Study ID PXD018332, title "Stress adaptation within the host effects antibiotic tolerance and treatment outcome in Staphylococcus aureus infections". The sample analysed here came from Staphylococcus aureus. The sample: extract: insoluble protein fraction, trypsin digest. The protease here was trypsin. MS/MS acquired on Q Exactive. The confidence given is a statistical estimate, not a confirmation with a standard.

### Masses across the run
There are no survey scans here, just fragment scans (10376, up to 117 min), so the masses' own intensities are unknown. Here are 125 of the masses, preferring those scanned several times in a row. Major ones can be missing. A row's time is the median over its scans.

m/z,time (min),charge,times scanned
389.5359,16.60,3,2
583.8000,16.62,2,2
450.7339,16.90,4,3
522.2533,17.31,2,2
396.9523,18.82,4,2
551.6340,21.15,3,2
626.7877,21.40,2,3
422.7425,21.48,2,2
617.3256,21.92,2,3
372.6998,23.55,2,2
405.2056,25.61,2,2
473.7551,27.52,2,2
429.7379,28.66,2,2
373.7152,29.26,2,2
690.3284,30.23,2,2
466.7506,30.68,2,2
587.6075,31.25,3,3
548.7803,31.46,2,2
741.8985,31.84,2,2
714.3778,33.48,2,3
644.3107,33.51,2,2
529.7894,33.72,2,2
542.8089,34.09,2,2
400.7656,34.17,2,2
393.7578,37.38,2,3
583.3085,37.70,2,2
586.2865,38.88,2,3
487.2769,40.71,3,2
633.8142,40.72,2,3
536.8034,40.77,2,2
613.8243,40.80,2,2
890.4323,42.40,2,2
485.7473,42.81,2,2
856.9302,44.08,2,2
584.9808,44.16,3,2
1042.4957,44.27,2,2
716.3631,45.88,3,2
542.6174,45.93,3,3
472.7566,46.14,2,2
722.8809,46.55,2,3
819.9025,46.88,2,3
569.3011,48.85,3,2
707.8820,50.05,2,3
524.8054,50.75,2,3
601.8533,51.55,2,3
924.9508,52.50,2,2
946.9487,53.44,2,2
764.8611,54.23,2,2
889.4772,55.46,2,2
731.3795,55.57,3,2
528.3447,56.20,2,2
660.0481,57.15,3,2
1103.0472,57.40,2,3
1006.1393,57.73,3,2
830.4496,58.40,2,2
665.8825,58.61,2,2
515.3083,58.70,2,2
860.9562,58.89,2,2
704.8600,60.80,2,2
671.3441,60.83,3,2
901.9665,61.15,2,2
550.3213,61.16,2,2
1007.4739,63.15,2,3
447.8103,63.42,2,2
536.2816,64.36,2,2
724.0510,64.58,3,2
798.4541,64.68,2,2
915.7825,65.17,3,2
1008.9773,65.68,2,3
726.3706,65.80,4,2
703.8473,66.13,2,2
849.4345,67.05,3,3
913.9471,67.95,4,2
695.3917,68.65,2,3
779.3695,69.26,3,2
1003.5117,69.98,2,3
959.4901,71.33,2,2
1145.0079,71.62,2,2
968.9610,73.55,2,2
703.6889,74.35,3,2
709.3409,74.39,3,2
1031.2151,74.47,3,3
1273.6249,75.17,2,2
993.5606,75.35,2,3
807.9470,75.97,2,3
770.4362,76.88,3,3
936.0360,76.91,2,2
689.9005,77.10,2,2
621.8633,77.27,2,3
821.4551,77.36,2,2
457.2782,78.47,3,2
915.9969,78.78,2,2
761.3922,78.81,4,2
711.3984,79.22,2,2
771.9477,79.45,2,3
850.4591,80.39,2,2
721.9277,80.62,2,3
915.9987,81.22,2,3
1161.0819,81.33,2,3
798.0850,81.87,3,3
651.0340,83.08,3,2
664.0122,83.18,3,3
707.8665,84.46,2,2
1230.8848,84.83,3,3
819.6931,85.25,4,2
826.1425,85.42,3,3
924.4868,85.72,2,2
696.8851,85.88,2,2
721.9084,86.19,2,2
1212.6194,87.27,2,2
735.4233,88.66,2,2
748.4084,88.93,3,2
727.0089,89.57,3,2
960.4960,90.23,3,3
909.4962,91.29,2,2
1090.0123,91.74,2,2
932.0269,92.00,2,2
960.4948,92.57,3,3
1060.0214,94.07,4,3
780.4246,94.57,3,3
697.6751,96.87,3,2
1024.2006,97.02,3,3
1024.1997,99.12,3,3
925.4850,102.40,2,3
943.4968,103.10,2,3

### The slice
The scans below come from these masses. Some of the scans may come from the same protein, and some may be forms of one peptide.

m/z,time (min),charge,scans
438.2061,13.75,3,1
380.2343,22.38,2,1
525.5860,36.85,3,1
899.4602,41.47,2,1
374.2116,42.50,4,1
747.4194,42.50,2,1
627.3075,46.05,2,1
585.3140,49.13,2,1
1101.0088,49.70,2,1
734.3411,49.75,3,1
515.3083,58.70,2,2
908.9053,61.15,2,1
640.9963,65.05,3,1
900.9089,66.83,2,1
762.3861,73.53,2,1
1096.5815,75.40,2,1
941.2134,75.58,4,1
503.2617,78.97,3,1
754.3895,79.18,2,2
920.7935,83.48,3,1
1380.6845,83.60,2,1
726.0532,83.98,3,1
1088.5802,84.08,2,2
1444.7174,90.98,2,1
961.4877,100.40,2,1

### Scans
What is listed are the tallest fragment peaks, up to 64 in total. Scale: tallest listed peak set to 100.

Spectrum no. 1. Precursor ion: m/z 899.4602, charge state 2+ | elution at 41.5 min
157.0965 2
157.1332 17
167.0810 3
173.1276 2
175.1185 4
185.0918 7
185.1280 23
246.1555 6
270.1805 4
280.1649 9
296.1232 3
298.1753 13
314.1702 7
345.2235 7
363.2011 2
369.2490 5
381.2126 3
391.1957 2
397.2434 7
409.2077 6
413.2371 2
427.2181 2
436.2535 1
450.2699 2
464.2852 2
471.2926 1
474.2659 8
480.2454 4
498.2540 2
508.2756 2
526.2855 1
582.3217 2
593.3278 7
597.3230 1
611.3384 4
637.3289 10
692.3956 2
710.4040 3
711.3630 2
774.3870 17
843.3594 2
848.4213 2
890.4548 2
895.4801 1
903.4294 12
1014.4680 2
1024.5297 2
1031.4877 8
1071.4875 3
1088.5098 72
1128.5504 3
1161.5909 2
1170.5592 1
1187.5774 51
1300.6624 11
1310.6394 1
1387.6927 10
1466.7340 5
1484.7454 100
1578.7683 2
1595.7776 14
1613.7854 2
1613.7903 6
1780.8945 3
Top hit: ALEPSIVGQEHYEVAR - almost certain, 99%
Source protein: ATP synthase subunit beta (atpD, P63679)
Assigned peaks: 157.0965 int. VG; 157.1332 a2; 167.0810 int. PS-H2O; 175.1185 y1; 185.0918 int. PS; 185.1280 b2; 246.1555 y2; 270.1805 int. IVG; 280.1649 int. PSI-H2O; 298.1753 int. PSI; 314.1702 b3; 345.2235 y3; 397.2434 int. PSIV; 427.2181 int. LEPS; 474.2659 y4; 480.2454 b5-H2O; 498.2540 b5; 582.3217 int. PSIVGQ; 593.3278 b6-H2O; 611.3384 b6; 637.3289 y5; 692.3956 b7-H2O; 710.4040 b7; 774.3870 y6; 890.4548 precursor-H2O 2+; 895.4801 b9; 903.4294 y7; 1014.4680 y8-NH3; 1024.5297 b10; 1031.4877 y8; 1071.4875 y9-NH3; 1088.5098 y9; 1161.5909 b11; 1170.5592 y10-NH3; 1187.5774 y10; 1300.6624 y11; 1387.6927 y12; 1466.7340 y13-H2O; 1484.7454 y13; 1595.7776 y14-H2O; 1613.7903 y14

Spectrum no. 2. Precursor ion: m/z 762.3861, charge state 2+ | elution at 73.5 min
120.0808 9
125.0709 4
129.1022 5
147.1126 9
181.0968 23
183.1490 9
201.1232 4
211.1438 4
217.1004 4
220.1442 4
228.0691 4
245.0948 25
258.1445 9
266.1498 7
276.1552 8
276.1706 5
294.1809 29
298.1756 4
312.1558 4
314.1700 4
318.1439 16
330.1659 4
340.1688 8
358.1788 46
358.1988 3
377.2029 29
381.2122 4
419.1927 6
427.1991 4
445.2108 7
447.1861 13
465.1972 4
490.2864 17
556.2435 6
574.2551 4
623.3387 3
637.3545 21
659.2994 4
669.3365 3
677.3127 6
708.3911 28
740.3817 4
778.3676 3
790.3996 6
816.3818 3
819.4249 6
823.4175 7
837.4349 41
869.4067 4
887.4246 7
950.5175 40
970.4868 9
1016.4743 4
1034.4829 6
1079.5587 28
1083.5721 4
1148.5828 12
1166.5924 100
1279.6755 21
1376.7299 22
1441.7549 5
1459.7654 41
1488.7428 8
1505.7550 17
Top hit: M(+15.99)PISELEAFLTEK - almost certain, 99%
Source protein: Glycine--tRNA ligase (glyQS, P67034)
Assigned peaks: 120.0808 immonium F; 129.1022 y1-H2O; 147.1126 y1; 181.0968 b2-CH4SO; 183.1490 int. PI-CO; 201.1232 int. IS; 211.1438 int. PI; 217.1004 a2; 245.0948 b2; 258.1445 y2-H2O; 276.1552 y2; 294.1809 b3-CH4SO; 298.1756 int. PIS; 312.1558 int. ISE-H2O; 314.1700 int. LEA; 330.1659 int. ISE; 340.1688 b3-H2O; 358.1788 b3; 377.2029 y3; 381.2122 b4-CH4SO; 427.1991 b4-H2O; 445.2108 b4; 490.2864 y4; 556.2435 b5-H2O; 574.2551 b5; 623.3387 b6-CH4SO; 637.3545 y5; 708.3911 y6; 816.3818 b7; 819.4249 y7-H2O; 823.4175 b8-CH4SO; 837.4349 y7; 869.4067 b8-H2O; 887.4246 b8; 950.5175 y8; 970.4868 b9-CH4SO; 1016.4743 b9-H2O; 1034.4829 b9; 1079.5587 y9; 1083.5721 b10-CH4SO; 1148.5828 y10-H2O; 1166.5924 y10; 1279.6755 y11; 1376.7299 y12

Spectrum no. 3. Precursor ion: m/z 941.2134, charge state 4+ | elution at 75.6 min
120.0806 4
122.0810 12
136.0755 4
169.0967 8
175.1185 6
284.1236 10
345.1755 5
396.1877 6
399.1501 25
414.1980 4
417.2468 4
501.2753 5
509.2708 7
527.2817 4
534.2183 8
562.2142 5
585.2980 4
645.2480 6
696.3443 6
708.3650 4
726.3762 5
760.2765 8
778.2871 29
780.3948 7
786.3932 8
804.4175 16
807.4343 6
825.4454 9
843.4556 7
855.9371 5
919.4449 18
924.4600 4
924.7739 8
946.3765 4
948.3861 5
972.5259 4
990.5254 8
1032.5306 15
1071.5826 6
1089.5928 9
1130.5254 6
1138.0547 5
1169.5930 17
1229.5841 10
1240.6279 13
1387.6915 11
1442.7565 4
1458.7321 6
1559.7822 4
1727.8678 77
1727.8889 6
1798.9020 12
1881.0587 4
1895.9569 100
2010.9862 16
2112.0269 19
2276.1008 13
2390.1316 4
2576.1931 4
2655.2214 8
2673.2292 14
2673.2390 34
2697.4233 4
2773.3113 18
Top hit: GSVTSIQAVFVPADDYTDPAPATAFAHLDATTNLER - almost certain, 99%
Source protein: ATP synthase subunit beta (atpD, P63679)
Assigned peaks: 120.0806 immonium F; 136.0755 immonium Y; 169.0967 int. PA; 175.1185 y1; 284.1236 int. PAD; 345.1755 b4; 399.1501 int. PADD; 414.1980 b5-H2O; 417.2468 y3; 509.2708 int. PAPATA; 527.2817 b6-H2O; 562.2142 int. PADDY; 585.2980 y10 2+; 726.3762 b8-H2O; 780.3948 y14 2+; 804.4175 y7; 825.4454 b9-H2O; 843.4556 b9; 919.4449 y8; 924.7739 y26 3+; 990.5254 b10; 1032.5306 y9; 1071.5826 b11-H2O; 1089.5928 b11; 1138.0547 y21 2+; 1169.5930 y10; 1240.6279 y11; 1387.6915 y12; 1458.7321 y13; 1559.7822 y14; 1727.8678 y16; 1798.9020 y17; 1895.9569 y18; 2010.9862 y19; 2112.0269 y20; 2390.1316 y22; 2576.1931 y24; 2655.2214 y25-H2O; 2673.2390 y25

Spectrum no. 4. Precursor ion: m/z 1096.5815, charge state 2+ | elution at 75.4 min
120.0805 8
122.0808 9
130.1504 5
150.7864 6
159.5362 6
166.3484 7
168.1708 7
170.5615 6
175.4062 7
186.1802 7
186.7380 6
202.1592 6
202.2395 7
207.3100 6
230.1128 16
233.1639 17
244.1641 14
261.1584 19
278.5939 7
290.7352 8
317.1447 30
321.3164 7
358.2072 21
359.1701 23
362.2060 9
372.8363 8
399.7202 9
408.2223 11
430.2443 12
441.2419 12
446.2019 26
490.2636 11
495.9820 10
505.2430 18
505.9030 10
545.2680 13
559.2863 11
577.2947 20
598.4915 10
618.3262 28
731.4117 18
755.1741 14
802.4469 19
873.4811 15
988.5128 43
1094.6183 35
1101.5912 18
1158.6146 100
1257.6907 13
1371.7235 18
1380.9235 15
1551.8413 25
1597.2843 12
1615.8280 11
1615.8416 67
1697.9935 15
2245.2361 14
Top hit: FITQSPFNVGIDAAILM(+15.99)NPK - highly likely, 90%
Source protein: Glycine--tRNA ligase (glyQS, P67034)
Assigned peaks: 120.0805 immonium F; 230.1128 int. TQ; 233.1639 a2; 244.1641 y2; 261.1584 b2; 317.1447 int. TQS; 358.2072 y3; 359.1701 int. PFN; 362.2060 b3; 441.2419 y4-CH4SO; 446.2019 int. SPFN; 490.2636 b4; 505.2430 y4; 559.2863 b5-H2O; 577.2947 b5; 618.3262 y5; 731.4117 y6; 802.4469 y7; 873.4811 y8; 988.5128 y9; 1094.6183 y11-CH4SO; 1101.5912 y10; 1158.6146 y11; 1257.6907 y12; 1371.7235 y13; 1551.8413 y15-CH4SO; 1615.8416 y15

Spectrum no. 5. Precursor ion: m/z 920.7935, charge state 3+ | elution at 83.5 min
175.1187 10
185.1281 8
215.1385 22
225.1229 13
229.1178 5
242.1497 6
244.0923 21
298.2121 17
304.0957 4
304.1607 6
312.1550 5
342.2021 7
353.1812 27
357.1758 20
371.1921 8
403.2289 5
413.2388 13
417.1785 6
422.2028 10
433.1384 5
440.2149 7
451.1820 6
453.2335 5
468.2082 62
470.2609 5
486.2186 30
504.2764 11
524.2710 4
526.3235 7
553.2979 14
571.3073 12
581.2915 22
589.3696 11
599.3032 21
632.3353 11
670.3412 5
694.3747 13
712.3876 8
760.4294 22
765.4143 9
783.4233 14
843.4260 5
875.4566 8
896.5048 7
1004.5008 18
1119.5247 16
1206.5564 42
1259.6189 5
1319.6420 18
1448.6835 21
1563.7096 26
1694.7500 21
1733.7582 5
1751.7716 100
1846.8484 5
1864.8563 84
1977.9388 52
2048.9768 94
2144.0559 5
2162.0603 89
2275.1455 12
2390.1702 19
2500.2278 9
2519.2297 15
Top hit: ELQDIIAILGMDELSDEDKQTVER - almost certain, 99%
Source protein: ATP synthase subunit beta (atpD, P63679)
Assigned peaks: 175.1187 y1; 185.1281 int. IA; 215.1385 a2; 225.1229 b2-H2O; 229.1178 int. DI; 242.1497 int. LQ; 244.0923 int. QD; 298.2121 int. IIA; 304.0957 int. GMD; 304.1607 y2; 342.2021 int. DII; 353.1812 b3-H2O; 357.1758 int. LQD; 371.1921 b3; 403.2289 y3; 413.2388 int. DIIA; 417.1785 int. LGMD; 433.1384 int. GMDE; 468.2082 b4-H2O; 470.2609 int. LQDI; 486.2186 b4; 504.2764 y4; 571.3073 a5; 581.2915 b5-H2O; 599.3032 b5; 632.3353 y5; 694.3747 b6-H2O; 712.3876 b6; 760.4294 y6; 765.4143 b7-H2O; 783.4233 b7; 875.4566 y7; 896.5048 b8; 1004.5008 y8; 1119.5247 y9; 1206.5564 y10; 1259.6189 y22 2+; 1319.6420 y11; 1448.6835 y12; 1563.7096 y13; 1694.7500 y14; 1733.7582 y15-H2O; 1751.7716 y15; 1846.8484 y16-H2O; 1864.8563 y16; 1977.9388 y17; 2048.9768 y18; 2144.0559 y19-H2O; 2162.0603 y19; 2275.1455 y20; 2390.1702 y21; 2500.2278 y22-H2O

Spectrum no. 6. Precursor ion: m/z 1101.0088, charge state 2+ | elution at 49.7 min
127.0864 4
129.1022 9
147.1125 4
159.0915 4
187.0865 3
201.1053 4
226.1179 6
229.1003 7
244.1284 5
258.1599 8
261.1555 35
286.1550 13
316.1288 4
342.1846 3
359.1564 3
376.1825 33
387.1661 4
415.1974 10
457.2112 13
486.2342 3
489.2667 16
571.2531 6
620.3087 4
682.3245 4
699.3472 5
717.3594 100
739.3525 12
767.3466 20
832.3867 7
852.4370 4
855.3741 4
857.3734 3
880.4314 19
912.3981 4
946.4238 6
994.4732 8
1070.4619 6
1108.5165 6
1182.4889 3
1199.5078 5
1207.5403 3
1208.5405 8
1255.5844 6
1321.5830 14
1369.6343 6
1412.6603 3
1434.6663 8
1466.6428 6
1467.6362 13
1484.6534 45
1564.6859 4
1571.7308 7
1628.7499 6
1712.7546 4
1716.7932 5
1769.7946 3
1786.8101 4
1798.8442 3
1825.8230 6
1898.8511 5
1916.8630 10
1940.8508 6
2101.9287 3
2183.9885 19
Top hit: VWEASGHLNNFNDPMIDNK - almost certain, 99%
Source protein: Glycine--tRNA ligase (glyQS, P67034)
Assigned peaks: 129.1022 y1-H2O; 147.1125 y1; 159.0915 immonium W; 201.1053 int. PM-CO; 229.1003 int. PM; 244.1284 y2-NH3; 258.1599 a2; 261.1555 y2; 286.1550 b2; 316.1288 int. WE; 342.1846 int. PMI; 359.1564 y3-NH3; 376.1825 y3; 387.1661 int. WEA; 415.1974 b3; 457.2112 int. DPMI; 486.2342 b4; 489.2667 y4; 571.2531 int. PMIDN; 620.3087 y5; 699.3472 y6-H2O; 717.3594 y6; 739.3525 a7; 767.3466 b7; 832.3867 y7; 852.4370 a8; 880.4314 b8; 946.4238 y8; 994.4732 b9; 1108.5165 b10; 1207.5403 y10; 1255.5844 b11; 1321.5830 y11; 1369.6343 b12; 1434.6663 y12; 1466.6428 b13-H2O; 1467.6362 b13-NH3; 1484.6534 b13; 1564.6859 b14-NH3; 1571.7308 y13; 1628.7499 y14; 1712.7546 b15; 1769.7946 y16-NH3; 1786.8101 y16; 1825.8230 b16; 1940.8508 b17; 2101.9287 y18

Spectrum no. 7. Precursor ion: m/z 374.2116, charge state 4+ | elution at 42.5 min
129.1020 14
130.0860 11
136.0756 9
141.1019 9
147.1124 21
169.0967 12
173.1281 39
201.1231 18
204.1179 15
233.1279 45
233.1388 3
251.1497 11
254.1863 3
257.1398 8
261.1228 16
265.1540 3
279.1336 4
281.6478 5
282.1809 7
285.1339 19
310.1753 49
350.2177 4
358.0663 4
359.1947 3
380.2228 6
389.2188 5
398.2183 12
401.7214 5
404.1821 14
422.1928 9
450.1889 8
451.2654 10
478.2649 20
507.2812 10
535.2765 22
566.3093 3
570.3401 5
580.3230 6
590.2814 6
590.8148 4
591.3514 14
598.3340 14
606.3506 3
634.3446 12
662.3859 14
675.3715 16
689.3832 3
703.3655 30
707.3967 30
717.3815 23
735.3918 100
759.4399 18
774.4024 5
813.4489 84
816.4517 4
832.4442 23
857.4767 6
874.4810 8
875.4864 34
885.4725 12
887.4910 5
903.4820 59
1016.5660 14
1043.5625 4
Top hit: TVLHFHPALAPYK - almost certain, 99%
Source protein: Glycine--tRNA ligase (glyQS, P67034)
Assigned peaks: 129.1020 y1-H2O; 130.0860 y1-NH3; 136.0756 immonium Y; 141.1019 int. PA-CO; 147.1124 y1; 169.0967 int. PA; 173.1281 a2; 201.1231 b2; 204.1179 y3 2+; 233.1279 int. PY-CO; 251.1497 int. LH; 257.1398 int. HF-CO; 261.1228 int. PY; 282.1809 int. PAL; 285.1339 int. HF; 310.1753 y2; 350.2177 int. VLH; 359.1947 b6-H2O 2+; 380.2228 y7 2+; 389.2188 y3-H2O; 398.2183 int. LHF; 422.1928 int. HFH; 451.2654 b4; 478.2649 y4; 535.2765 int. LHFH; 570.3401 a5; 580.3230 b5-H2O; 590.8148 y10 2+; 591.3514 y5; 598.3340 b5; 662.3859 y6; 707.3967 a6; 717.3815 b6-H2O; 735.3918 b6; 759.4399 y7; 832.4442 b7; 875.4864 a8; 885.4725 b8-H2O; 903.4820 b8; 1016.5660 b9; 1043.5625 y9

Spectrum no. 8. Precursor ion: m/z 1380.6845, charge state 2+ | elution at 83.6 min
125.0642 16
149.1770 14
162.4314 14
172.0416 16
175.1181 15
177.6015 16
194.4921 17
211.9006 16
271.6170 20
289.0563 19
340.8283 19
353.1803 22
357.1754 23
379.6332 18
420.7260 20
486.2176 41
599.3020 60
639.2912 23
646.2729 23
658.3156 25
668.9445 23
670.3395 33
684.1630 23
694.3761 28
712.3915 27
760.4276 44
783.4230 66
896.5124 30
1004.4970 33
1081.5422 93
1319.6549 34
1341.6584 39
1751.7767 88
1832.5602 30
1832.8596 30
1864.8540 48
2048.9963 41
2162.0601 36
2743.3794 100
The same neutral mass as scan 5, at another charge and at about the same time. Recurring here: scan 5's y1, y6, y8, y11, y15, y16, y18 and y19.
Top hit: ELQDIIAILGMDELSDEDKQTVER - highly likely, 90%
Source protein: ATP synthase subunit beta (atpD, P63679)
Assigned peaks: 175.1181 y1; 353.1803 b3-H2O; 357.1754 int. LQD; 486.2176 b4; 599.3020 b5; 694.3761 b6-H2O; 712.3915 b6; 760.4276 y6; 783.4230 b7; 896.5124 b8; 1004.4970 y8; 1081.5422 y19 2+; 1319.6549 y11; 1751.7767 y15; 1864.8540 y16; 2048.9963 y18; 2162.0601 y19

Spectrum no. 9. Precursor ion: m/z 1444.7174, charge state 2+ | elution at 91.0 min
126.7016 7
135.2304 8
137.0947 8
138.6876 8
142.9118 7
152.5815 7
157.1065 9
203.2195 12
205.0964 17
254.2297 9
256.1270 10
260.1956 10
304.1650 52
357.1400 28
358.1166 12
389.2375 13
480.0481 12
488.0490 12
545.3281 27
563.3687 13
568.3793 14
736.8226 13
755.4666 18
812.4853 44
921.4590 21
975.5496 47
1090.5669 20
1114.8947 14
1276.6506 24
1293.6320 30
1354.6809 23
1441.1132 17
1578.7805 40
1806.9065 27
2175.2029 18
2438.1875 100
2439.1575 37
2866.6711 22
Top hit: GFVFPGSDIYGGLSNTWDYGPLGVELK - highly likely, 90%
Source protein: Glycine--tRNA ligase (glyQS, P67034)
Assigned peaks: 205.0964 b2; 260.1956 y2; 304.1650 b3; 357.1400 int. PGSD; 389.2375 y3; 545.3281 y5; 755.4666 y7; 812.4853 y8; 975.5496 y9; 1090.5669 y10; 1276.6506 y11; 1578.7805 y14; 2438.1875 y23

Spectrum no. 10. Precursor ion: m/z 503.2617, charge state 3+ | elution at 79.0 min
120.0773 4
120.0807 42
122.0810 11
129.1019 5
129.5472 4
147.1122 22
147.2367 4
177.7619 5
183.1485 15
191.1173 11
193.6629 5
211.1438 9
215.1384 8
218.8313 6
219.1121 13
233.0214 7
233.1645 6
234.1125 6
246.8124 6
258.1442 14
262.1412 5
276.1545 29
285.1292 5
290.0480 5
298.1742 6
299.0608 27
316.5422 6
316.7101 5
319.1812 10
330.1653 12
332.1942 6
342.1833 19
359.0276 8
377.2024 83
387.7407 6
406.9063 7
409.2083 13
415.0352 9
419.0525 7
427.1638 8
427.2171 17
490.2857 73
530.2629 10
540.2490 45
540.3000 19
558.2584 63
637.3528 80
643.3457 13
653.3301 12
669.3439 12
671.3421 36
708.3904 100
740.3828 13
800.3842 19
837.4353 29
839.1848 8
Relative to scan 2, the neutral mass is about 15.99 Da lighter. Shared peaks include scan 2's y1, y2, y3, y4, y5, y6 and y7. Shifted by that mass: scan 2's b3 to 342.1833, b5 to 558.2584, b7 to 800.3842.
Top hit: MPISELEAFLTEK - almost certain, 98%
Source protein: Glycine--tRNA ligase (glyQS, P67034)
Assigned peaks: 120.0807 immonium F; 129.1019 y1-H2O; 147.1122 y1; 183.1485 int. PI-CO; 191.1173 int. AF-CO; 211.1438 int. PI; 215.1384 int. LT; 219.1121 int. AF; 258.1442 y2-H2O; 276.1545 y2; 298.1742 int. PIS; 319.1812 y5 2+; 330.1653 int. ISE; 332.1942 int. AFL; 342.1833 b3; 377.2024 y3; 427.2171 int. PISE; 490.2857 y4; 530.2629 a5; 540.2490 b5-H2O; 540.3000 int. PISEL; 558.2584 b5; 637.3528 y5; 643.3457 a6; 653.3301 b6-H2O; 669.3439 int. PISELE; 671.3421 b6; 708.3904 y6; 800.3842 b7; 837.4353 y7

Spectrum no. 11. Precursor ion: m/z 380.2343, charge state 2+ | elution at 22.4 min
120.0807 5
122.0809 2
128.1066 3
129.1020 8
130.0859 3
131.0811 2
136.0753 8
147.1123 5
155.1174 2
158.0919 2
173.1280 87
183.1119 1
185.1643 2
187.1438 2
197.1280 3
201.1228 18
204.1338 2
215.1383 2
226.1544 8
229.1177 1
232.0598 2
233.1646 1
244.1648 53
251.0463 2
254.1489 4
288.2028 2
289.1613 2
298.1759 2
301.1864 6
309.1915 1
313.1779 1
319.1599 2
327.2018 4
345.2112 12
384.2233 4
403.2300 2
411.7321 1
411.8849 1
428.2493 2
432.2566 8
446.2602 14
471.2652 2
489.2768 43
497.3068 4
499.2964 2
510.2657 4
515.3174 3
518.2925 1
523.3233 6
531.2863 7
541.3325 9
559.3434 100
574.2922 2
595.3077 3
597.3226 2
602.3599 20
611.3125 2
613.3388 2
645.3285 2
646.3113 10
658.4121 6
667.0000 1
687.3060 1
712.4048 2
Top hit: TVLTTPK - almost certain, 99%
Source protein: Teichoic acid biosynthesis protein (tagB, A0AAJ4YY46)
Assigned peaks: 129.1020 y1-H2O; 130.0859 y1-NH3; 147.1123 y1; 173.1280 a2; 183.1119 b2-H2O; 187.1438 int. LT-CO; 197.1280 int. LT-H2O; 201.1228 b2; 215.1383 int. LT; 226.1544 y2-H2O; 244.1648 y2; 327.2018 y3-H2O; 345.2112 y3; 428.2493 y4-H2O; 446.2602 y4; 541.3325 y5-H2O; 559.3434 y5; 658.4121 y6

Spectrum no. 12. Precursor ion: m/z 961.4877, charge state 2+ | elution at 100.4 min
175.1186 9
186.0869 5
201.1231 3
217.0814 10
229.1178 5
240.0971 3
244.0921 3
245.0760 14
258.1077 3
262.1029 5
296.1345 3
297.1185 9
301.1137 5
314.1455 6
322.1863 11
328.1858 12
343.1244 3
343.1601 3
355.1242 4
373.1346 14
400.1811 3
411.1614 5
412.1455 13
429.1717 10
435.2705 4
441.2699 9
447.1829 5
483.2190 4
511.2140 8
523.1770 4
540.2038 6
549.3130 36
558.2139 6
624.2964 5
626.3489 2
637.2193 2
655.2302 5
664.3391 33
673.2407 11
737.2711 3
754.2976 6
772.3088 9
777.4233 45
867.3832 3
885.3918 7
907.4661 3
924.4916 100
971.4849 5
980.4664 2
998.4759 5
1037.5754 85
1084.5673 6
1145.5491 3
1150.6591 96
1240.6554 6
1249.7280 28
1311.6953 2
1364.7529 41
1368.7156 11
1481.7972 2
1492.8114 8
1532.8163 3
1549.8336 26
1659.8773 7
Top hit: DEQGQDVLLFIDNIFR - almost certain, 99%
Source protein: ATP synthase subunit beta (atpD, P63679)
Assigned peaks: 175.1186 y1; 186.0869 int. QG; 217.0814 a2; 240.0971 int. EQ-H2O; 244.0921 int. QD; 245.0760 b2; 258.1077 int. EQ; 301.1137 int. GQD; 314.1455 int. QGQ; 322.1863 y2; 343.1601 int. QDV; 355.1242 b3-H2O; 373.1346 b3; 400.1811 int. GQDV; 412.1455 b4-H2O; 429.1717 int. QGQD; 435.2705 y3; 540.2038 b5-H2O; 549.3130 y4; 558.2139 b5; 655.2302 b6-H2O; 664.3391 y5; 673.2407 b6; 754.2976 b7-H2O; 772.3088 b7; 777.4233 y6; 867.3832 b8-H2O; 885.3918 b8; 907.4661 y7-NH3; 924.4916 y7; 980.4664 b9-H2O; 998.4759 b9; 1037.5754 y8; 1145.5491 b10; 1150.6591 y9; 1249.7280 y10; 1364.7529 y11; 1492.8114 y12; 1532.8163 y13-NH3; 1549.8336 y13; 1659.8773 y14-H2O
Apparently also in the isolation window: DIVLIGAGVLSTTFGSMLK (2+), giving 229.1178 b2; 328.1858 b3; 441.2699 b4; 971.4849 y9; 1084.5673 y10; 1240.6554 y12; 1311.6953 y13; 1368.7156 y14; 1481.7972 y15

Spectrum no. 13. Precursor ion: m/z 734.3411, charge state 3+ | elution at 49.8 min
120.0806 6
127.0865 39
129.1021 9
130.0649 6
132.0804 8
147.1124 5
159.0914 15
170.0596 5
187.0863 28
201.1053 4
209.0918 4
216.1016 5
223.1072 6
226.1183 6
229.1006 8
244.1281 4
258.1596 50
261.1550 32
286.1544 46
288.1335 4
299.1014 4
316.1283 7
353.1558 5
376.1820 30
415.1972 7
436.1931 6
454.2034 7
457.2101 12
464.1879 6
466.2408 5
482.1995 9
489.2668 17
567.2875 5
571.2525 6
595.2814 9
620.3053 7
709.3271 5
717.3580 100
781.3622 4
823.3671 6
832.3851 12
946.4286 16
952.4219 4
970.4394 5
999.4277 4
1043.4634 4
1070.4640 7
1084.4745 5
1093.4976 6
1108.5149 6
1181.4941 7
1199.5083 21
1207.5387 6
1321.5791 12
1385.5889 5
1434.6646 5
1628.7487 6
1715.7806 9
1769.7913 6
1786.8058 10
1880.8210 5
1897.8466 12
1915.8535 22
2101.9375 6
The same neutral mass as scan 6, at another charge and at about the same time. Recurring here: that scan's y7, y8, y10, y11, y12, y14, y16 and y18.
Top hit: VWEASGHLNNFNDPMIDNK - almost certain, 99%
Source protein: Glycine--tRNA ligase (glyQS, P67034)
Assigned peaks: 120.0806 immonium F; 129.1021 y1-H2O; 147.1124 y1; 159.0914 immonium W; 201.1053 int. PM-CO; 229.1006 int. PM; 244.1281 y2-NH3; 258.1596 a2; 261.1550 y2; 286.1544 b2; 288.1335 int. WE-CO; 316.1283 int. WE; 353.1558 int. ASGH; 376.1820 y3; 415.1972 b3; 457.2101 int. DPMI; 489.2668 y4; 571.2525 int. PMIDN; 620.3053 y5; 709.3271 y12-NH3 2+; 717.3580 y6; 832.3851 y7; 946.4286 y8; 1093.4976 y9; 1108.5149 b10; 1207.5387 y10; 1321.5791 y11; 1434.6646 y12; 1628.7487 y14; 1715.7806 y15; 1769.7913 y16-NH3; 1786.8058 y16; 1897.8466 y17-H2O; 1915.8535 y17; 2101.9375 y18

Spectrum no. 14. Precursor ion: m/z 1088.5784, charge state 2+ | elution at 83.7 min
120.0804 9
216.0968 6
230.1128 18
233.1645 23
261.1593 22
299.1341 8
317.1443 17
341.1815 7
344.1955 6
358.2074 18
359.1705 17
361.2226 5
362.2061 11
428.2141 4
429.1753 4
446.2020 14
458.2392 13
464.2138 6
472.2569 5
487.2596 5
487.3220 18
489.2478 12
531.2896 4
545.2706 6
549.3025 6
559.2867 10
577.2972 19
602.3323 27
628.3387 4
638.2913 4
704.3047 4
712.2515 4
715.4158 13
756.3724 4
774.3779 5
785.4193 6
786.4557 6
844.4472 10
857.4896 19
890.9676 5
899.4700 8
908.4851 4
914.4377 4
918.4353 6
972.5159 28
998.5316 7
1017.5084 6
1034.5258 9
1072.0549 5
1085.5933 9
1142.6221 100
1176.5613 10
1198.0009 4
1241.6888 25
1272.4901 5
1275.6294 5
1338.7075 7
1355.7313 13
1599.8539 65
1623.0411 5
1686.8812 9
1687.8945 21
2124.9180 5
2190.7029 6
Compared with scan 4, the neutral mass is about 16.01 Da lighter. The peaks in common include that scan's b2, b3, b5 and y3. Shifted by that mass: scan 4's y4 to 489.2478, y5 to 602.3323, y6 to 715.4158, y7 to 786.4557, y8 to 857.4896.
Top hit: FITQSPFNVGIDAAILMNPK - almost certain, 99%
Source protein: Glycine--tRNA ligase (glyQS, P67034)
Assigned peaks: 120.0804 immonium F; 216.0968 int. QS; 230.1128 int. TQ; 233.1645 a2; 261.1593 b2; 299.1341 int. TQS-H2O; 317.1443 int. TQS; 341.1815 y3-NH3; 344.1955 b3-H2O; 358.2074 y3; 359.1705 int. PFN; 362.2061 b3; 446.2020 int. SPFN; 458.2392 int. PFNV; 472.2569 b4-H2O; 489.2478 y4; 549.3025 a5; 559.2867 b5-H2O; 577.2972 b5; 602.3323 y5; 715.4158 y6; 786.4557 y7; 857.4896 y8; 899.4700 y17-NH3 2+; 918.4353 b8-NH3; 972.5159 y9; 1017.5084 b9-NH3; 1034.5258 b9; 1085.5933 y10; 1142.6221 y11; 1241.6888 y12; 1338.7075 y13-NH3; 1355.7313 y13; 1599.8539 y15; 1686.8812 y16; 1687.8945 b16

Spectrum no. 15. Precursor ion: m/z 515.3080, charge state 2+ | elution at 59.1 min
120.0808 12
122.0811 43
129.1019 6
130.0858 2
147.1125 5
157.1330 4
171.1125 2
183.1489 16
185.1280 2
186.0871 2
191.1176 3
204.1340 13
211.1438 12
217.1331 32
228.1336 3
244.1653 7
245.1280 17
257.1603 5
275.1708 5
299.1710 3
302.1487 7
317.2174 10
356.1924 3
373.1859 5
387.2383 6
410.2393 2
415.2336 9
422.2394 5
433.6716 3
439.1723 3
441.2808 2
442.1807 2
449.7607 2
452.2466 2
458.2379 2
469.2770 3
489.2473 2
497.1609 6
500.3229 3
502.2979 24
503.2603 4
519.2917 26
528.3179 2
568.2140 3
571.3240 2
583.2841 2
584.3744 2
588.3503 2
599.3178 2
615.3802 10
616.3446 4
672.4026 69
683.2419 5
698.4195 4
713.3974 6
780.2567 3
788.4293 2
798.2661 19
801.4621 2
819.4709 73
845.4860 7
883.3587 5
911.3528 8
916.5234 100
Top hit: LPFGIGQIGK - almost certain, 99%
Source protein: Glycine--tRNA ligase (glyQS, P67034)
Assigned peaks: 120.0808 immonium F; 129.1019 y1-H2O; 130.0858 y1-NH3; 147.1125 y1; 171.1125 int. GI; 183.1489 a2; 186.0871 int. GQ; 204.1340 y2; 211.1438 b2; 217.1331 int. PF-CO; 228.1336 int. GIG; 245.1280 int. PF; 299.1710 int. IGQ; 302.1487 int. PFG; 317.2174 y3; 356.1924 int. GIGQ; 387.2383 a4; 410.2393 y8 2+; 415.2336 b4; 500.3229 a5; 502.2979 y5; 528.3179 b5; 615.3802 y6; 672.4026 y7; 713.3974 b7; 819.4709 y8; 916.5234 y9

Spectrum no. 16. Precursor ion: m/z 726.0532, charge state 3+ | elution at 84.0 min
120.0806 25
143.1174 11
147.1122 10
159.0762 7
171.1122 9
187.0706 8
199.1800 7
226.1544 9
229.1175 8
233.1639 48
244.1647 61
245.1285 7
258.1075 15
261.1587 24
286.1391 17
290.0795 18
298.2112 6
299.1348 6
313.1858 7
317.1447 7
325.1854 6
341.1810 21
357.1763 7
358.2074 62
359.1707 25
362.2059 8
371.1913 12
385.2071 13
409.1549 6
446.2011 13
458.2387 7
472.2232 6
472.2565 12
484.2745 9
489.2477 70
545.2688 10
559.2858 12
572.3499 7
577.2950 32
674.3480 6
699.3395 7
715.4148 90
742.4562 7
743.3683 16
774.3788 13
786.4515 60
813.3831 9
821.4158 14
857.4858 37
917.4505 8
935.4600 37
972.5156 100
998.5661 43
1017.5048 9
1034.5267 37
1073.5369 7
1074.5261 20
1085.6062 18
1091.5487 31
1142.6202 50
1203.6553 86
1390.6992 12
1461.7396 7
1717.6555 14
Same neutral mass as scan 14, at another charge and at about the same time. Shared peaks include scan 14's y3, y4, y6, y7, y8, y9, y10 and y11.
Top hit: FITQSPFNVGIDAAILMNPK - almost certain, 99%
Source protein: Glycine--tRNA ligase (glyQS, P67034)
Assigned peaks: 120.0806 immonium F; 143.1174 int. GI-CO; 147.1122 y1; 159.0762 int. DA-CO; 171.1122 int. GI; 187.0706 int. DA; 226.1544 y2-H2O; 229.1175 int. ID; 233.1639 a2; 244.1647 y2; 245.1285 y4 2+; 258.1075 int. DAA; 261.1587 b2; 286.1391 int. GID; 298.2112 int. AIL; 299.1348 int. TQS-H2O; 317.1447 int. TQS; 341.1810 y3-NH3; 357.1763 int. GIDA; 358.2074 y3; 359.1707 int. PFN; 362.2059 b3; 371.1913 int. IDAA; 385.2071 int. VGID; 446.2011 int. SPFN; 458.2387 int. PFNV; 472.2232 y4-NH3; 472.2565 b4-H2O; 489.2477 y4; 559.2858 b5-H2O; 577.2950 b5; 674.3480 b6; 715.4148 y6; 786.4515 y7; 821.4158 b7; 857.4858 y8; 917.4505 b8-H2O; 935.4600 b8; 972.5156 y9; 1017.5048 b9-NH3; 1034.5267 b9; 1073.5369 b10-H2O; 1074.5261 b10-NH3; 1085.6062 y10; 1091.5487 b10; 1142.6202 y11; 1390.6992 b13; 1461.7396 b14

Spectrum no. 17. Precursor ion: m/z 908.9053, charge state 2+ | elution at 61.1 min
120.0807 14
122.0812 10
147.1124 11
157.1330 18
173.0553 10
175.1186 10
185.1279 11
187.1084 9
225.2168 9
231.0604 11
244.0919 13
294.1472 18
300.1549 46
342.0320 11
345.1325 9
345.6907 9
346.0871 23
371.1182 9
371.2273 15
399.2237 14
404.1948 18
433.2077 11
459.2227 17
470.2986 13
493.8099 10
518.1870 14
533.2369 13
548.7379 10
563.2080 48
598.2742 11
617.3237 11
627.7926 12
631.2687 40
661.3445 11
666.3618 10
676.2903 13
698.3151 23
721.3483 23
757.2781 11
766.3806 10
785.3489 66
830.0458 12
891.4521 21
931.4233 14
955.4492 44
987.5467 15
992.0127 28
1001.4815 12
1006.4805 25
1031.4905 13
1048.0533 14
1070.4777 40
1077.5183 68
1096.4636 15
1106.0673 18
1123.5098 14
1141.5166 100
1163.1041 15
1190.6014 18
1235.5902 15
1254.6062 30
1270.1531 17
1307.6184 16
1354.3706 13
Top hit: GDENFIADGLSFEQM(+15.99)K - almost certain, 99%
Source protein: Glycine--tRNA ligase (glyQS, P67034)
Assigned peaks: 120.0807 immonium F; 147.1124 y1; 173.0553 b2; 244.0919 int. ADG; 294.1472 y2; 300.1549 int. IAD; 404.1948 y3-H2O; 533.2369 y4-H2O; 563.2080 b5; 676.2903 b6; 698.3151 y5; 721.3483 y6-CH4SO; 785.3489 y6; 891.4521 y8-CH4SO; 955.4492 y8; 1006.4805 y9-CH4SO; 1070.4777 y9; 1077.5183 y10-CH4SO; 1123.5098 y10-H2O; 1141.5166 y10; 1190.6014 y11-CH4SO; 1254.6062 y11

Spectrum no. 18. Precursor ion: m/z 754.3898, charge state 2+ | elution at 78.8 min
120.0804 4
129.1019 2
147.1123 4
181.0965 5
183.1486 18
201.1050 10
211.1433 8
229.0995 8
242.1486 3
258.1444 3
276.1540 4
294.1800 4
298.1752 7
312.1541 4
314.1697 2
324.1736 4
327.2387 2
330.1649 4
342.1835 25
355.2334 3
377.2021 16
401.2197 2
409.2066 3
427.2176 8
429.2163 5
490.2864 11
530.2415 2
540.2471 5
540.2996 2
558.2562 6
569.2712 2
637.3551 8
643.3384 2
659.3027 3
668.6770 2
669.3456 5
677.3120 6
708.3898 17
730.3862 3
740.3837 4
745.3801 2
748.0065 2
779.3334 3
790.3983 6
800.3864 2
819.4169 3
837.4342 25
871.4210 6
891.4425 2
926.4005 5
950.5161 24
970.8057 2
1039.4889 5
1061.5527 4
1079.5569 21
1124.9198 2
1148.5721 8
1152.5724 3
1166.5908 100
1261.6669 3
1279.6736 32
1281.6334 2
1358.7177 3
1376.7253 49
The same neutral mass as scan 10, at another charge and at about the same time. The peaks in common include that scan's b7, y1, y2, y3, y4, y5, y6 and y7.
Top hit: MPISELEAFLTEK - almost certain, 99%
Source protein: Glycine--tRNA ligase (glyQS, P67034)
Assigned peaks: 120.0804 immonium F; 129.1019 y1-H2O; 147.1123 y1; 183.1486 int. PI-CO; 201.1050 a2; 211.1433 int. PI; 229.0995 b2; 258.1444 y2-H2O; 276.1540 y2; 298.1752 int. PIS; 312.1541 int. ISE-H2O; 314.1697 int. LEA; 324.1736 b3-H2O; 330.1649 int. ISE; 342.1835 b3; 377.2021 y3; 401.2197 a4; 427.2176 int. PISE; 429.2163 b4; 490.2864 y4; 540.2471 b5-H2O; 540.2996 int. PISEL; 558.2562 b5; 637.3551 y5; 669.3456 int. PISELE; 708.3898 y6; 745.3801 precursor-H2O 2+; 800.3864 b7; 819.4169 y7-H2O; 837.4342 y7; 871.4210 b8; 950.5161 y8; 1061.5527 y9-H2O; 1079.5569 y9; 1148.5721 y10-H2O; 1166.5908 y10; 1261.6669 y11-H2O; 1279.6736 y11; 1358.7177 y12-H2O; 1376.7253 y12

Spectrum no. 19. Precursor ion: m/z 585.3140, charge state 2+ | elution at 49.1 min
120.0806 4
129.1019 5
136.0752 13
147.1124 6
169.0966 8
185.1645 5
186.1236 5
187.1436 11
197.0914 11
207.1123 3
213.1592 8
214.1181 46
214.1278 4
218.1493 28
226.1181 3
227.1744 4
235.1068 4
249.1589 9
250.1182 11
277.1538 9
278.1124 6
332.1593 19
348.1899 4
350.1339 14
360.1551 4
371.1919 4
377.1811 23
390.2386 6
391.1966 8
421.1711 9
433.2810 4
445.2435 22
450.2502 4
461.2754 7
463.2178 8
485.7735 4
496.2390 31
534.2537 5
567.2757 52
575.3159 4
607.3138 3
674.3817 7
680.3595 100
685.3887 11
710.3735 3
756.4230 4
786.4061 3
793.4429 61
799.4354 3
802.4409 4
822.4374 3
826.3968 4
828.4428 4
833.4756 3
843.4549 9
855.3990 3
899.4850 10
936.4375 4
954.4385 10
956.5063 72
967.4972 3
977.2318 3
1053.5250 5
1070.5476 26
Top hit: VNYLLAYDAK - almost certain, 99%
Source protein: CDP-glycerol glycerophosphotransferase family protein (G0004_01235, A0A6B5GWD3)
Assigned peaks: 129.1019 y1-H2O; 136.0752 immonium Y; 147.1124 y1; 186.1236 a2; 197.0914 b2-NH3; 207.1123 int. AY-CO; 214.1181 b2; 218.1493 y2; 227.1744 int. LL; 235.1068 int. AY; 249.1589 int. YL-CO; 250.1182 int. NY-CO; 277.1538 int. YL; 278.1124 int. NY; 348.1899 int. LAY; 350.1339 int. AYD; 360.1551 b3-NH3; 377.1811 b3; 390.2386 int. YLL; 391.1966 int. NYL; 421.1711 int. AYDA; 461.2754 int. YLLA; 463.2178 int. LAYD; 496.2390 y4; 567.2757 y5; 674.3817 b6; 680.3595 y6; 793.4429 y7; 956.5063 y8; 1053.5250 y9-NH3; 1070.5476 y9

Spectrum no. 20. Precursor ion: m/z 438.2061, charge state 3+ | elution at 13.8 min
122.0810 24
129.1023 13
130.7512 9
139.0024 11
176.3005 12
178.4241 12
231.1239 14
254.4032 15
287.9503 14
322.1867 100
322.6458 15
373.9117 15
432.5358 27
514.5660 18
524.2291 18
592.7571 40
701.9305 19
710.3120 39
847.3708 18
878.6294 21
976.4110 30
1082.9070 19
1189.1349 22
Top hit: KHAEHSGEDFR - almost certain, 99%
Source protein: Glycine--tRNA ligase (glyQS, P67034)
Assigned peaks: 322.1867 y2; 524.2291 y9 2+; 592.7571 y10 2+; 710.3120 y6; 847.3708 y7; 976.4110 y8

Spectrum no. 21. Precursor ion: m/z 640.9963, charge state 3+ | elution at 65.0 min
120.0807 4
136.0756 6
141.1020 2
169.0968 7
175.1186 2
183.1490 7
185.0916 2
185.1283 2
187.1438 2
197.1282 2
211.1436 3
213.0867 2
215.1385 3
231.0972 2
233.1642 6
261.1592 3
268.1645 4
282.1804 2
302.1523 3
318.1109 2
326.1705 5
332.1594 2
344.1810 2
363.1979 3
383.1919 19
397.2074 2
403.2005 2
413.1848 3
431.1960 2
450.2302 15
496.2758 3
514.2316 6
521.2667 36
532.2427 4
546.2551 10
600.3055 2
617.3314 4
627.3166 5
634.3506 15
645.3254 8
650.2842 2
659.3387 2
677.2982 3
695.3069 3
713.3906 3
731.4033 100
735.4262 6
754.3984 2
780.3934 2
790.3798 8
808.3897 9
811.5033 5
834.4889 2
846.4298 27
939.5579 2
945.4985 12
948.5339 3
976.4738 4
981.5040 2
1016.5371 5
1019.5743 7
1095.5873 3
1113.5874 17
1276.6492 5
Top hit: LTEMGIYPAVDPLASTSR - almost certain, 99%
Source protein: ATP synthase subunit beta (atpD, P63679)
Assigned peaks: 136.0756 immonium Y; 141.1020 int. PA-CO; 169.0968 int. PA; 175.1186 y1; 183.1490 int. PL-CO; 185.0916 int. DP-CO; 185.1283 int. LA; 187.1438 a2; 197.1282 b2-H2O; 211.1436 int. PL; 213.0867 int. DP; 215.1385 b2; 231.0972 int. TE; 268.1645 int. PAV; 282.1804 int. PLA; 302.1523 int. MGI; 318.1109 int. EMG; 326.1705 b3-H2O; 332.1594 int. YPA; 344.1810 b3; 363.1979 y3; 383.1919 int. PAVD; 397.2074 int. DPLA; 431.1960 int. EMGI; 450.2302 y4; 514.2316 b5-H2O; 521.2667 y5; 532.2427 b5; 617.3314 a6; 627.3166 b6-H2O; 634.3506 y6; 645.3254 b6; 713.3906 y7-H2O; 731.4033 y7; 780.3934 y15-H2O 2+; 790.3798 b7-H2O; 808.3897 b7; 846.4298 y8; 945.4985 y9; 976.4738 b9; 1016.5371 y10; 1095.5873 y11-H2O; 1113.5874 y11; 1276.6492 y12

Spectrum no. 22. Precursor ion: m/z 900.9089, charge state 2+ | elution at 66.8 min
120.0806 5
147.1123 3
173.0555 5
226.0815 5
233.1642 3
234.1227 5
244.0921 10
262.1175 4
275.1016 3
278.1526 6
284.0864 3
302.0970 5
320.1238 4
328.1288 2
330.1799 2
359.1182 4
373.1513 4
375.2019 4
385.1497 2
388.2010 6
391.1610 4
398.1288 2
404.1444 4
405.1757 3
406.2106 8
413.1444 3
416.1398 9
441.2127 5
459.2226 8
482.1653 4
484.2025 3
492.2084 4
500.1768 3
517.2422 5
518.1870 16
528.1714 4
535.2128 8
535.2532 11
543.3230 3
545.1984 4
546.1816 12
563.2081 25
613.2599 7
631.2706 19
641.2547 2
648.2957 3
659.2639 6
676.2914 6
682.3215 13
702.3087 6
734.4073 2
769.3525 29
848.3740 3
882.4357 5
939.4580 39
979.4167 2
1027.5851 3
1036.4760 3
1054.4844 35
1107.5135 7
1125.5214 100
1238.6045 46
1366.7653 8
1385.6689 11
Relative to scan 17, this peptide measures about 15.99 Da lighter. The peaks in common include scan 17's b2, b5, b6 and y1. Shifted by that mass: that scan's y2 to 278.1526, y5 to 682.3215, y6 to 769.3525, y8 to 939.4580, y9 to 1054.4844.
Top hit: GDENFIADGLSFEQMK - almost certain, 99%
Source protein: Glycine--tRNA ligase (glyQS, P67034)
Assigned peaks: 120.0806 immonium F; 147.1123 y1; 173.0555 b2; 226.0815 int. EN-H2O; 234.1227 int. NF-CO; 244.0921 int. EN; 262.1175 int. NF; 278.1526 y2; 284.0864 b3-H2O; 302.0970 b3; 359.1182 int. DEN; 373.1513 int. ENF-H2O; 375.2019 int. NFI; 388.2010 y3-H2O; 391.1610 int. ENF; 398.1288 b4-H2O; 405.1757 int. FEQ; 406.2106 y3; 416.1398 b4; 492.2084 int. SFEQ; 517.2422 y4-H2O; 535.2128 a5; 535.2532 y4; 545.1984 b5-H2O; 546.1816 b5-NH3; 563.2081 b5; 648.2957 a6; 659.2639 b6-NH3; 676.2914 b6; 682.3215 y5; 769.3525 y6; 882.4357 y7; 939.4580 y8; 1036.4760 y9-H2O; 1054.4844 y9; 1107.5135 y10-H2O; 1125.5214 y10; 1238.6045 y11; 1385.6689 y12

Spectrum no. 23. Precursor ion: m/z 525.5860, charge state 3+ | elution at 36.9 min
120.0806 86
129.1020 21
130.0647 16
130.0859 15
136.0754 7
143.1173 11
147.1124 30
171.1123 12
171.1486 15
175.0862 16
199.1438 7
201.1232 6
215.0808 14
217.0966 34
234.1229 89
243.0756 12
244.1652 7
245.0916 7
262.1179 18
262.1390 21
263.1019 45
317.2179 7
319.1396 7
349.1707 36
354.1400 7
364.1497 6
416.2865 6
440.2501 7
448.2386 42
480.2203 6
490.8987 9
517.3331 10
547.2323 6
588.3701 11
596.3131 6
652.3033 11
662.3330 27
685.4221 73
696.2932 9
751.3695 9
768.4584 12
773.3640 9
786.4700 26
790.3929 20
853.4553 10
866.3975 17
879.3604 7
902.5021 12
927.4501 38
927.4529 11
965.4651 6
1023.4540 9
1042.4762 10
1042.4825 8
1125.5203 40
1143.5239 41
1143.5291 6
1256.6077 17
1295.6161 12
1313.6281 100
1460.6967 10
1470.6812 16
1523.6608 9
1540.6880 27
Top hit: NFGLTDHQVDVSDK - almost certain, 99%
Source protein: Teichoic acid biosynthesis protein (tagB, A0AAJ4YY46)
Assigned peaks: 120.0806 immonium F; 129.1020 y1-H2O; 130.0859 y1-NH3; 143.1173 int. GL-CO; 147.1124 y1; 171.1123 int. GL; 175.0862 y3 2+; 234.1229 a2; 245.0916 b2-NH3; 262.1179 b2; 262.1390 y2; 319.1396 b3; 349.1707 y3; 354.1400 int. TDH; 448.2386 y4; 480.2203 int. DHQV; 662.3330 y6; 773.3640 y7-NH3; 790.3929 y7; 927.4529 y8; 1042.4825 y9; 1125.5203 y10-H2O; 1143.5291 y10; 1256.6077 y11; 1460.6967 y13
Apparently also in the isolation window: FDTPATVAVK (2+), giving 263.1019 b2; 317.2179 y3; 364.1497 b3; 416.2865 y4; 517.3331 y5; 588.3701 y6; 685.4221 y7; 786.4700 y8

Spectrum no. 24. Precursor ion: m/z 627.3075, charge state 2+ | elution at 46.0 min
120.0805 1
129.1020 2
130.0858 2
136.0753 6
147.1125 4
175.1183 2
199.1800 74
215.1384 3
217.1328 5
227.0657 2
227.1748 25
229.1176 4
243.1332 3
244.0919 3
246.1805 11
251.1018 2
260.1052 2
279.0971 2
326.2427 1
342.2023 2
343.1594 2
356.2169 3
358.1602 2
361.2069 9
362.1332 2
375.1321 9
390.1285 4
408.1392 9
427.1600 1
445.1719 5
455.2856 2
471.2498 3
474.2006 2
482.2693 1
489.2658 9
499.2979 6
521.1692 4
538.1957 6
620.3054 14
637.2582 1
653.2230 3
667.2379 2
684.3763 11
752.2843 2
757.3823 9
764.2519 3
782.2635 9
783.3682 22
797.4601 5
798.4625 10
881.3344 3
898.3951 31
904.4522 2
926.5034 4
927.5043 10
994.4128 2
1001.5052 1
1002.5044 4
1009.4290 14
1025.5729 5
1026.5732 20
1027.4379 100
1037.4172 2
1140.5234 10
Top hit: LIEDYMQDVK - almost certain, 99%
Source protein: Glycine--tRNA ligase (glyQS, P67034)
Assigned peaks: 129.1020 y1-H2O; 130.0858 y1-NH3; 136.0753 immonium Y; 147.1125 y1; 199.1800 a2; 215.1384 int. IE-CO; 227.1748 b2; 243.1332 int. IE; 244.0919 int. QD; 246.1805 y2; 251.1018 int. DY-CO; 260.1052 int. MQ; 279.0971 int. DY; 343.1594 int. QDV; 356.2169 b3; 358.1602 int. IED; 361.2069 y3; 375.1321 int. MQD; 390.1285 int. EDY-H2O; 408.1392 int. EDY; 474.2006 int. MQDV; 489.2658 y4; 538.1957 int. DYMQ; 620.3054 y5; 783.3682 y6; 898.3951 y7; 1009.4290 y8-H2O; 1027.4379 y8; 1140.5234 y9
Apparently also in the isolation window: IIVEIGQPVQR (2+), giving 175.1183 y1; 326.2427 b3; 455.2856 b4; 499.2979 y4; 684.3763 y6; 797.4601 y7; 926.5034 y8; 1025.5729 y9

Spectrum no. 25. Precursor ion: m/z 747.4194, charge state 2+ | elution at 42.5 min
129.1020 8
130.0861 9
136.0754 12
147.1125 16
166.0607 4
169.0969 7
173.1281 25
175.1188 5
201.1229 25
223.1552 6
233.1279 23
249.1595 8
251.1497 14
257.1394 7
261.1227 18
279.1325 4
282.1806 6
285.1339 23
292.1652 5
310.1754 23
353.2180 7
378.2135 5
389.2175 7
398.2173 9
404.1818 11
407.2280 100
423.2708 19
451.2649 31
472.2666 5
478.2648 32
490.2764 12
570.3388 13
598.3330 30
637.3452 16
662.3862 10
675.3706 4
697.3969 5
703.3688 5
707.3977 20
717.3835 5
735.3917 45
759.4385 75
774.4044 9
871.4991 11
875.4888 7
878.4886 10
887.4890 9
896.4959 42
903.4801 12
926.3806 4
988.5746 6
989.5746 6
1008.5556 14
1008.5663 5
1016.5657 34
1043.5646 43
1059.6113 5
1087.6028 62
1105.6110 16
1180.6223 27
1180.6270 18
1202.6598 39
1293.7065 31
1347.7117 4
Same neutral mass as scan 7, in a different charge state and at about the same time. Shared peaks include that scan's b8, b9, y1, y2, y4, y6, y7 and y9.
Top hit: TVLHFHPALAPYK - almost certain, 99%
Source protein: Glycine--tRNA ligase (glyQS, P67034)
Assigned peaks: 129.1020 y1-H2O; 130.0861 y1-NH3; 136.0754 immonium Y; 147.1125 y1; 169.0969 int. PA; 173.1281 a2; 201.1229 b2; 223.1552 int. LH-CO; 233.1279 int. PY-CO; 251.1497 int. LH; 257.1394 int. HF-CO; 261.1227 int. PY; 282.1806 int. PAL; 285.1339 int. HF; 292.1652 y2-H2O; 310.1754 y2; 353.2180 int. PALA; 389.2175 y3-H2O; 398.2173 int. LHF; 407.2280 y3; 423.2708 a4; 451.2649 b4; 478.2648 y4; 570.3388 a5; 598.3330 b5; 662.3862 y6; 707.3977 a6; 717.3835 b6-H2O; 735.3917 b6; 759.4385 y7; 875.4888 a8; 896.4959 y8; 903.4801 b8; 988.5746 a9; 989.5746 a9 13C; 1016.5657 b9; 1043.5646 y9; 1059.6113 a10; 1087.6028 b10; 1180.6270 y10; 1293.7065 y11; 1347.7117 b12
Apparently also in the isolation window: YGAPPHGGIALGLDR (2+), giving 175.1188 y1; 871.4991 y9; 1008.5556 y10; 1105.6110 y11; 1202.6598 y12

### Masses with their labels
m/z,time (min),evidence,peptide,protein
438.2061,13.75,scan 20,KHAEHSGEDFR,glyQS
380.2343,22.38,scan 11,TVLTTPK,tagB
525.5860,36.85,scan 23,NFGLTDHQVDVSDK,tagB
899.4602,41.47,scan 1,ALEPSIVGQEHYEVAR,atpD
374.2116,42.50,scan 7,TVLHFHPALAPYK,glyQS
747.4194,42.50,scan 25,TVLHFHPALAPYK,glyQS
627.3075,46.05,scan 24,LIEDYMQDVK,glyQS
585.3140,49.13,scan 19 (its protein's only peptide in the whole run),VNYLLAYDAK,CDP-glycerol glycerophosphotransferase family protein (A0A6B5GWD3) (rests on one peptide)
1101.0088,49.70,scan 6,VWEASGHLNNFNDPMIDNK,glyQS
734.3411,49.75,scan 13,VWEASGHLNNFNDPMIDNK,glyQS
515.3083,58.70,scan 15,LPFGIGQIGK,glyQS
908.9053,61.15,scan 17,GDENFIADGLSFEQM(+15.99)K,glyQS
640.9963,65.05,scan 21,LTEMGIYPAVDPLASTSR,atpD
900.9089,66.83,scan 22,GDENFIADGLSFEQMK,glyQS
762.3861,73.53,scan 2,M(+15.99)PISELEAFLTEK,glyQS
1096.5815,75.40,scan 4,FITQSPFNVGIDAAILM(+15.99)NPK,glyQS
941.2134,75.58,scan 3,GSVTSIQAVFVPADDYTDPAPATAFAHLDATTNLER,atpD
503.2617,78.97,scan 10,MPISELEAFLTEK,glyQS
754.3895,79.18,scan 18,MPISELEAFLTEK,glyQS
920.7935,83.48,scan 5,ELQDIIAILGMDELSDEDKQTVER,atpD
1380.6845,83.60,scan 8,ELQDIIAILGMDELSDEDKQTVER,atpD
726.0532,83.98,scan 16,FITQSPFNVGIDAAILMNPK,glyQS
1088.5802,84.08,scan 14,FITQSPFNVGIDAAILMNPK,glyQS
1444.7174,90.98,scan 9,GFVFPGSDIYGGLSNTWDYGPLGVELK,glyQS
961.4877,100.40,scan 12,DEQGQDVLLFIDNIFR,atpD

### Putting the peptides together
- Scans 1, 3, 5, 8, 12 and 21: 5 peptides of ATP synthase subunit beta (atpD, P63679). These scans cover residues 238-253, 295-330, 332-365 and 376-399 of its 470 residues.
- Scans 2, 4, 6, 7, 9, 10, 13, 14, 15, 16, 17, 18, 20, 22, 24 and 25: 9 peptides of Glycine--tRNA ligase (glyQS, P67034). These scans cover residues 16-42, 53-91, 102-127, 194-203, 304-314, 360-372 and 448-460 of its 463 residues.
- Scans 11 and 23: 2 peptides of Teichoic acid biosynthesis protein (tagB, A0AAJ4YY46). These scans cover residues 55-61 and 128-141 of its 367 residues.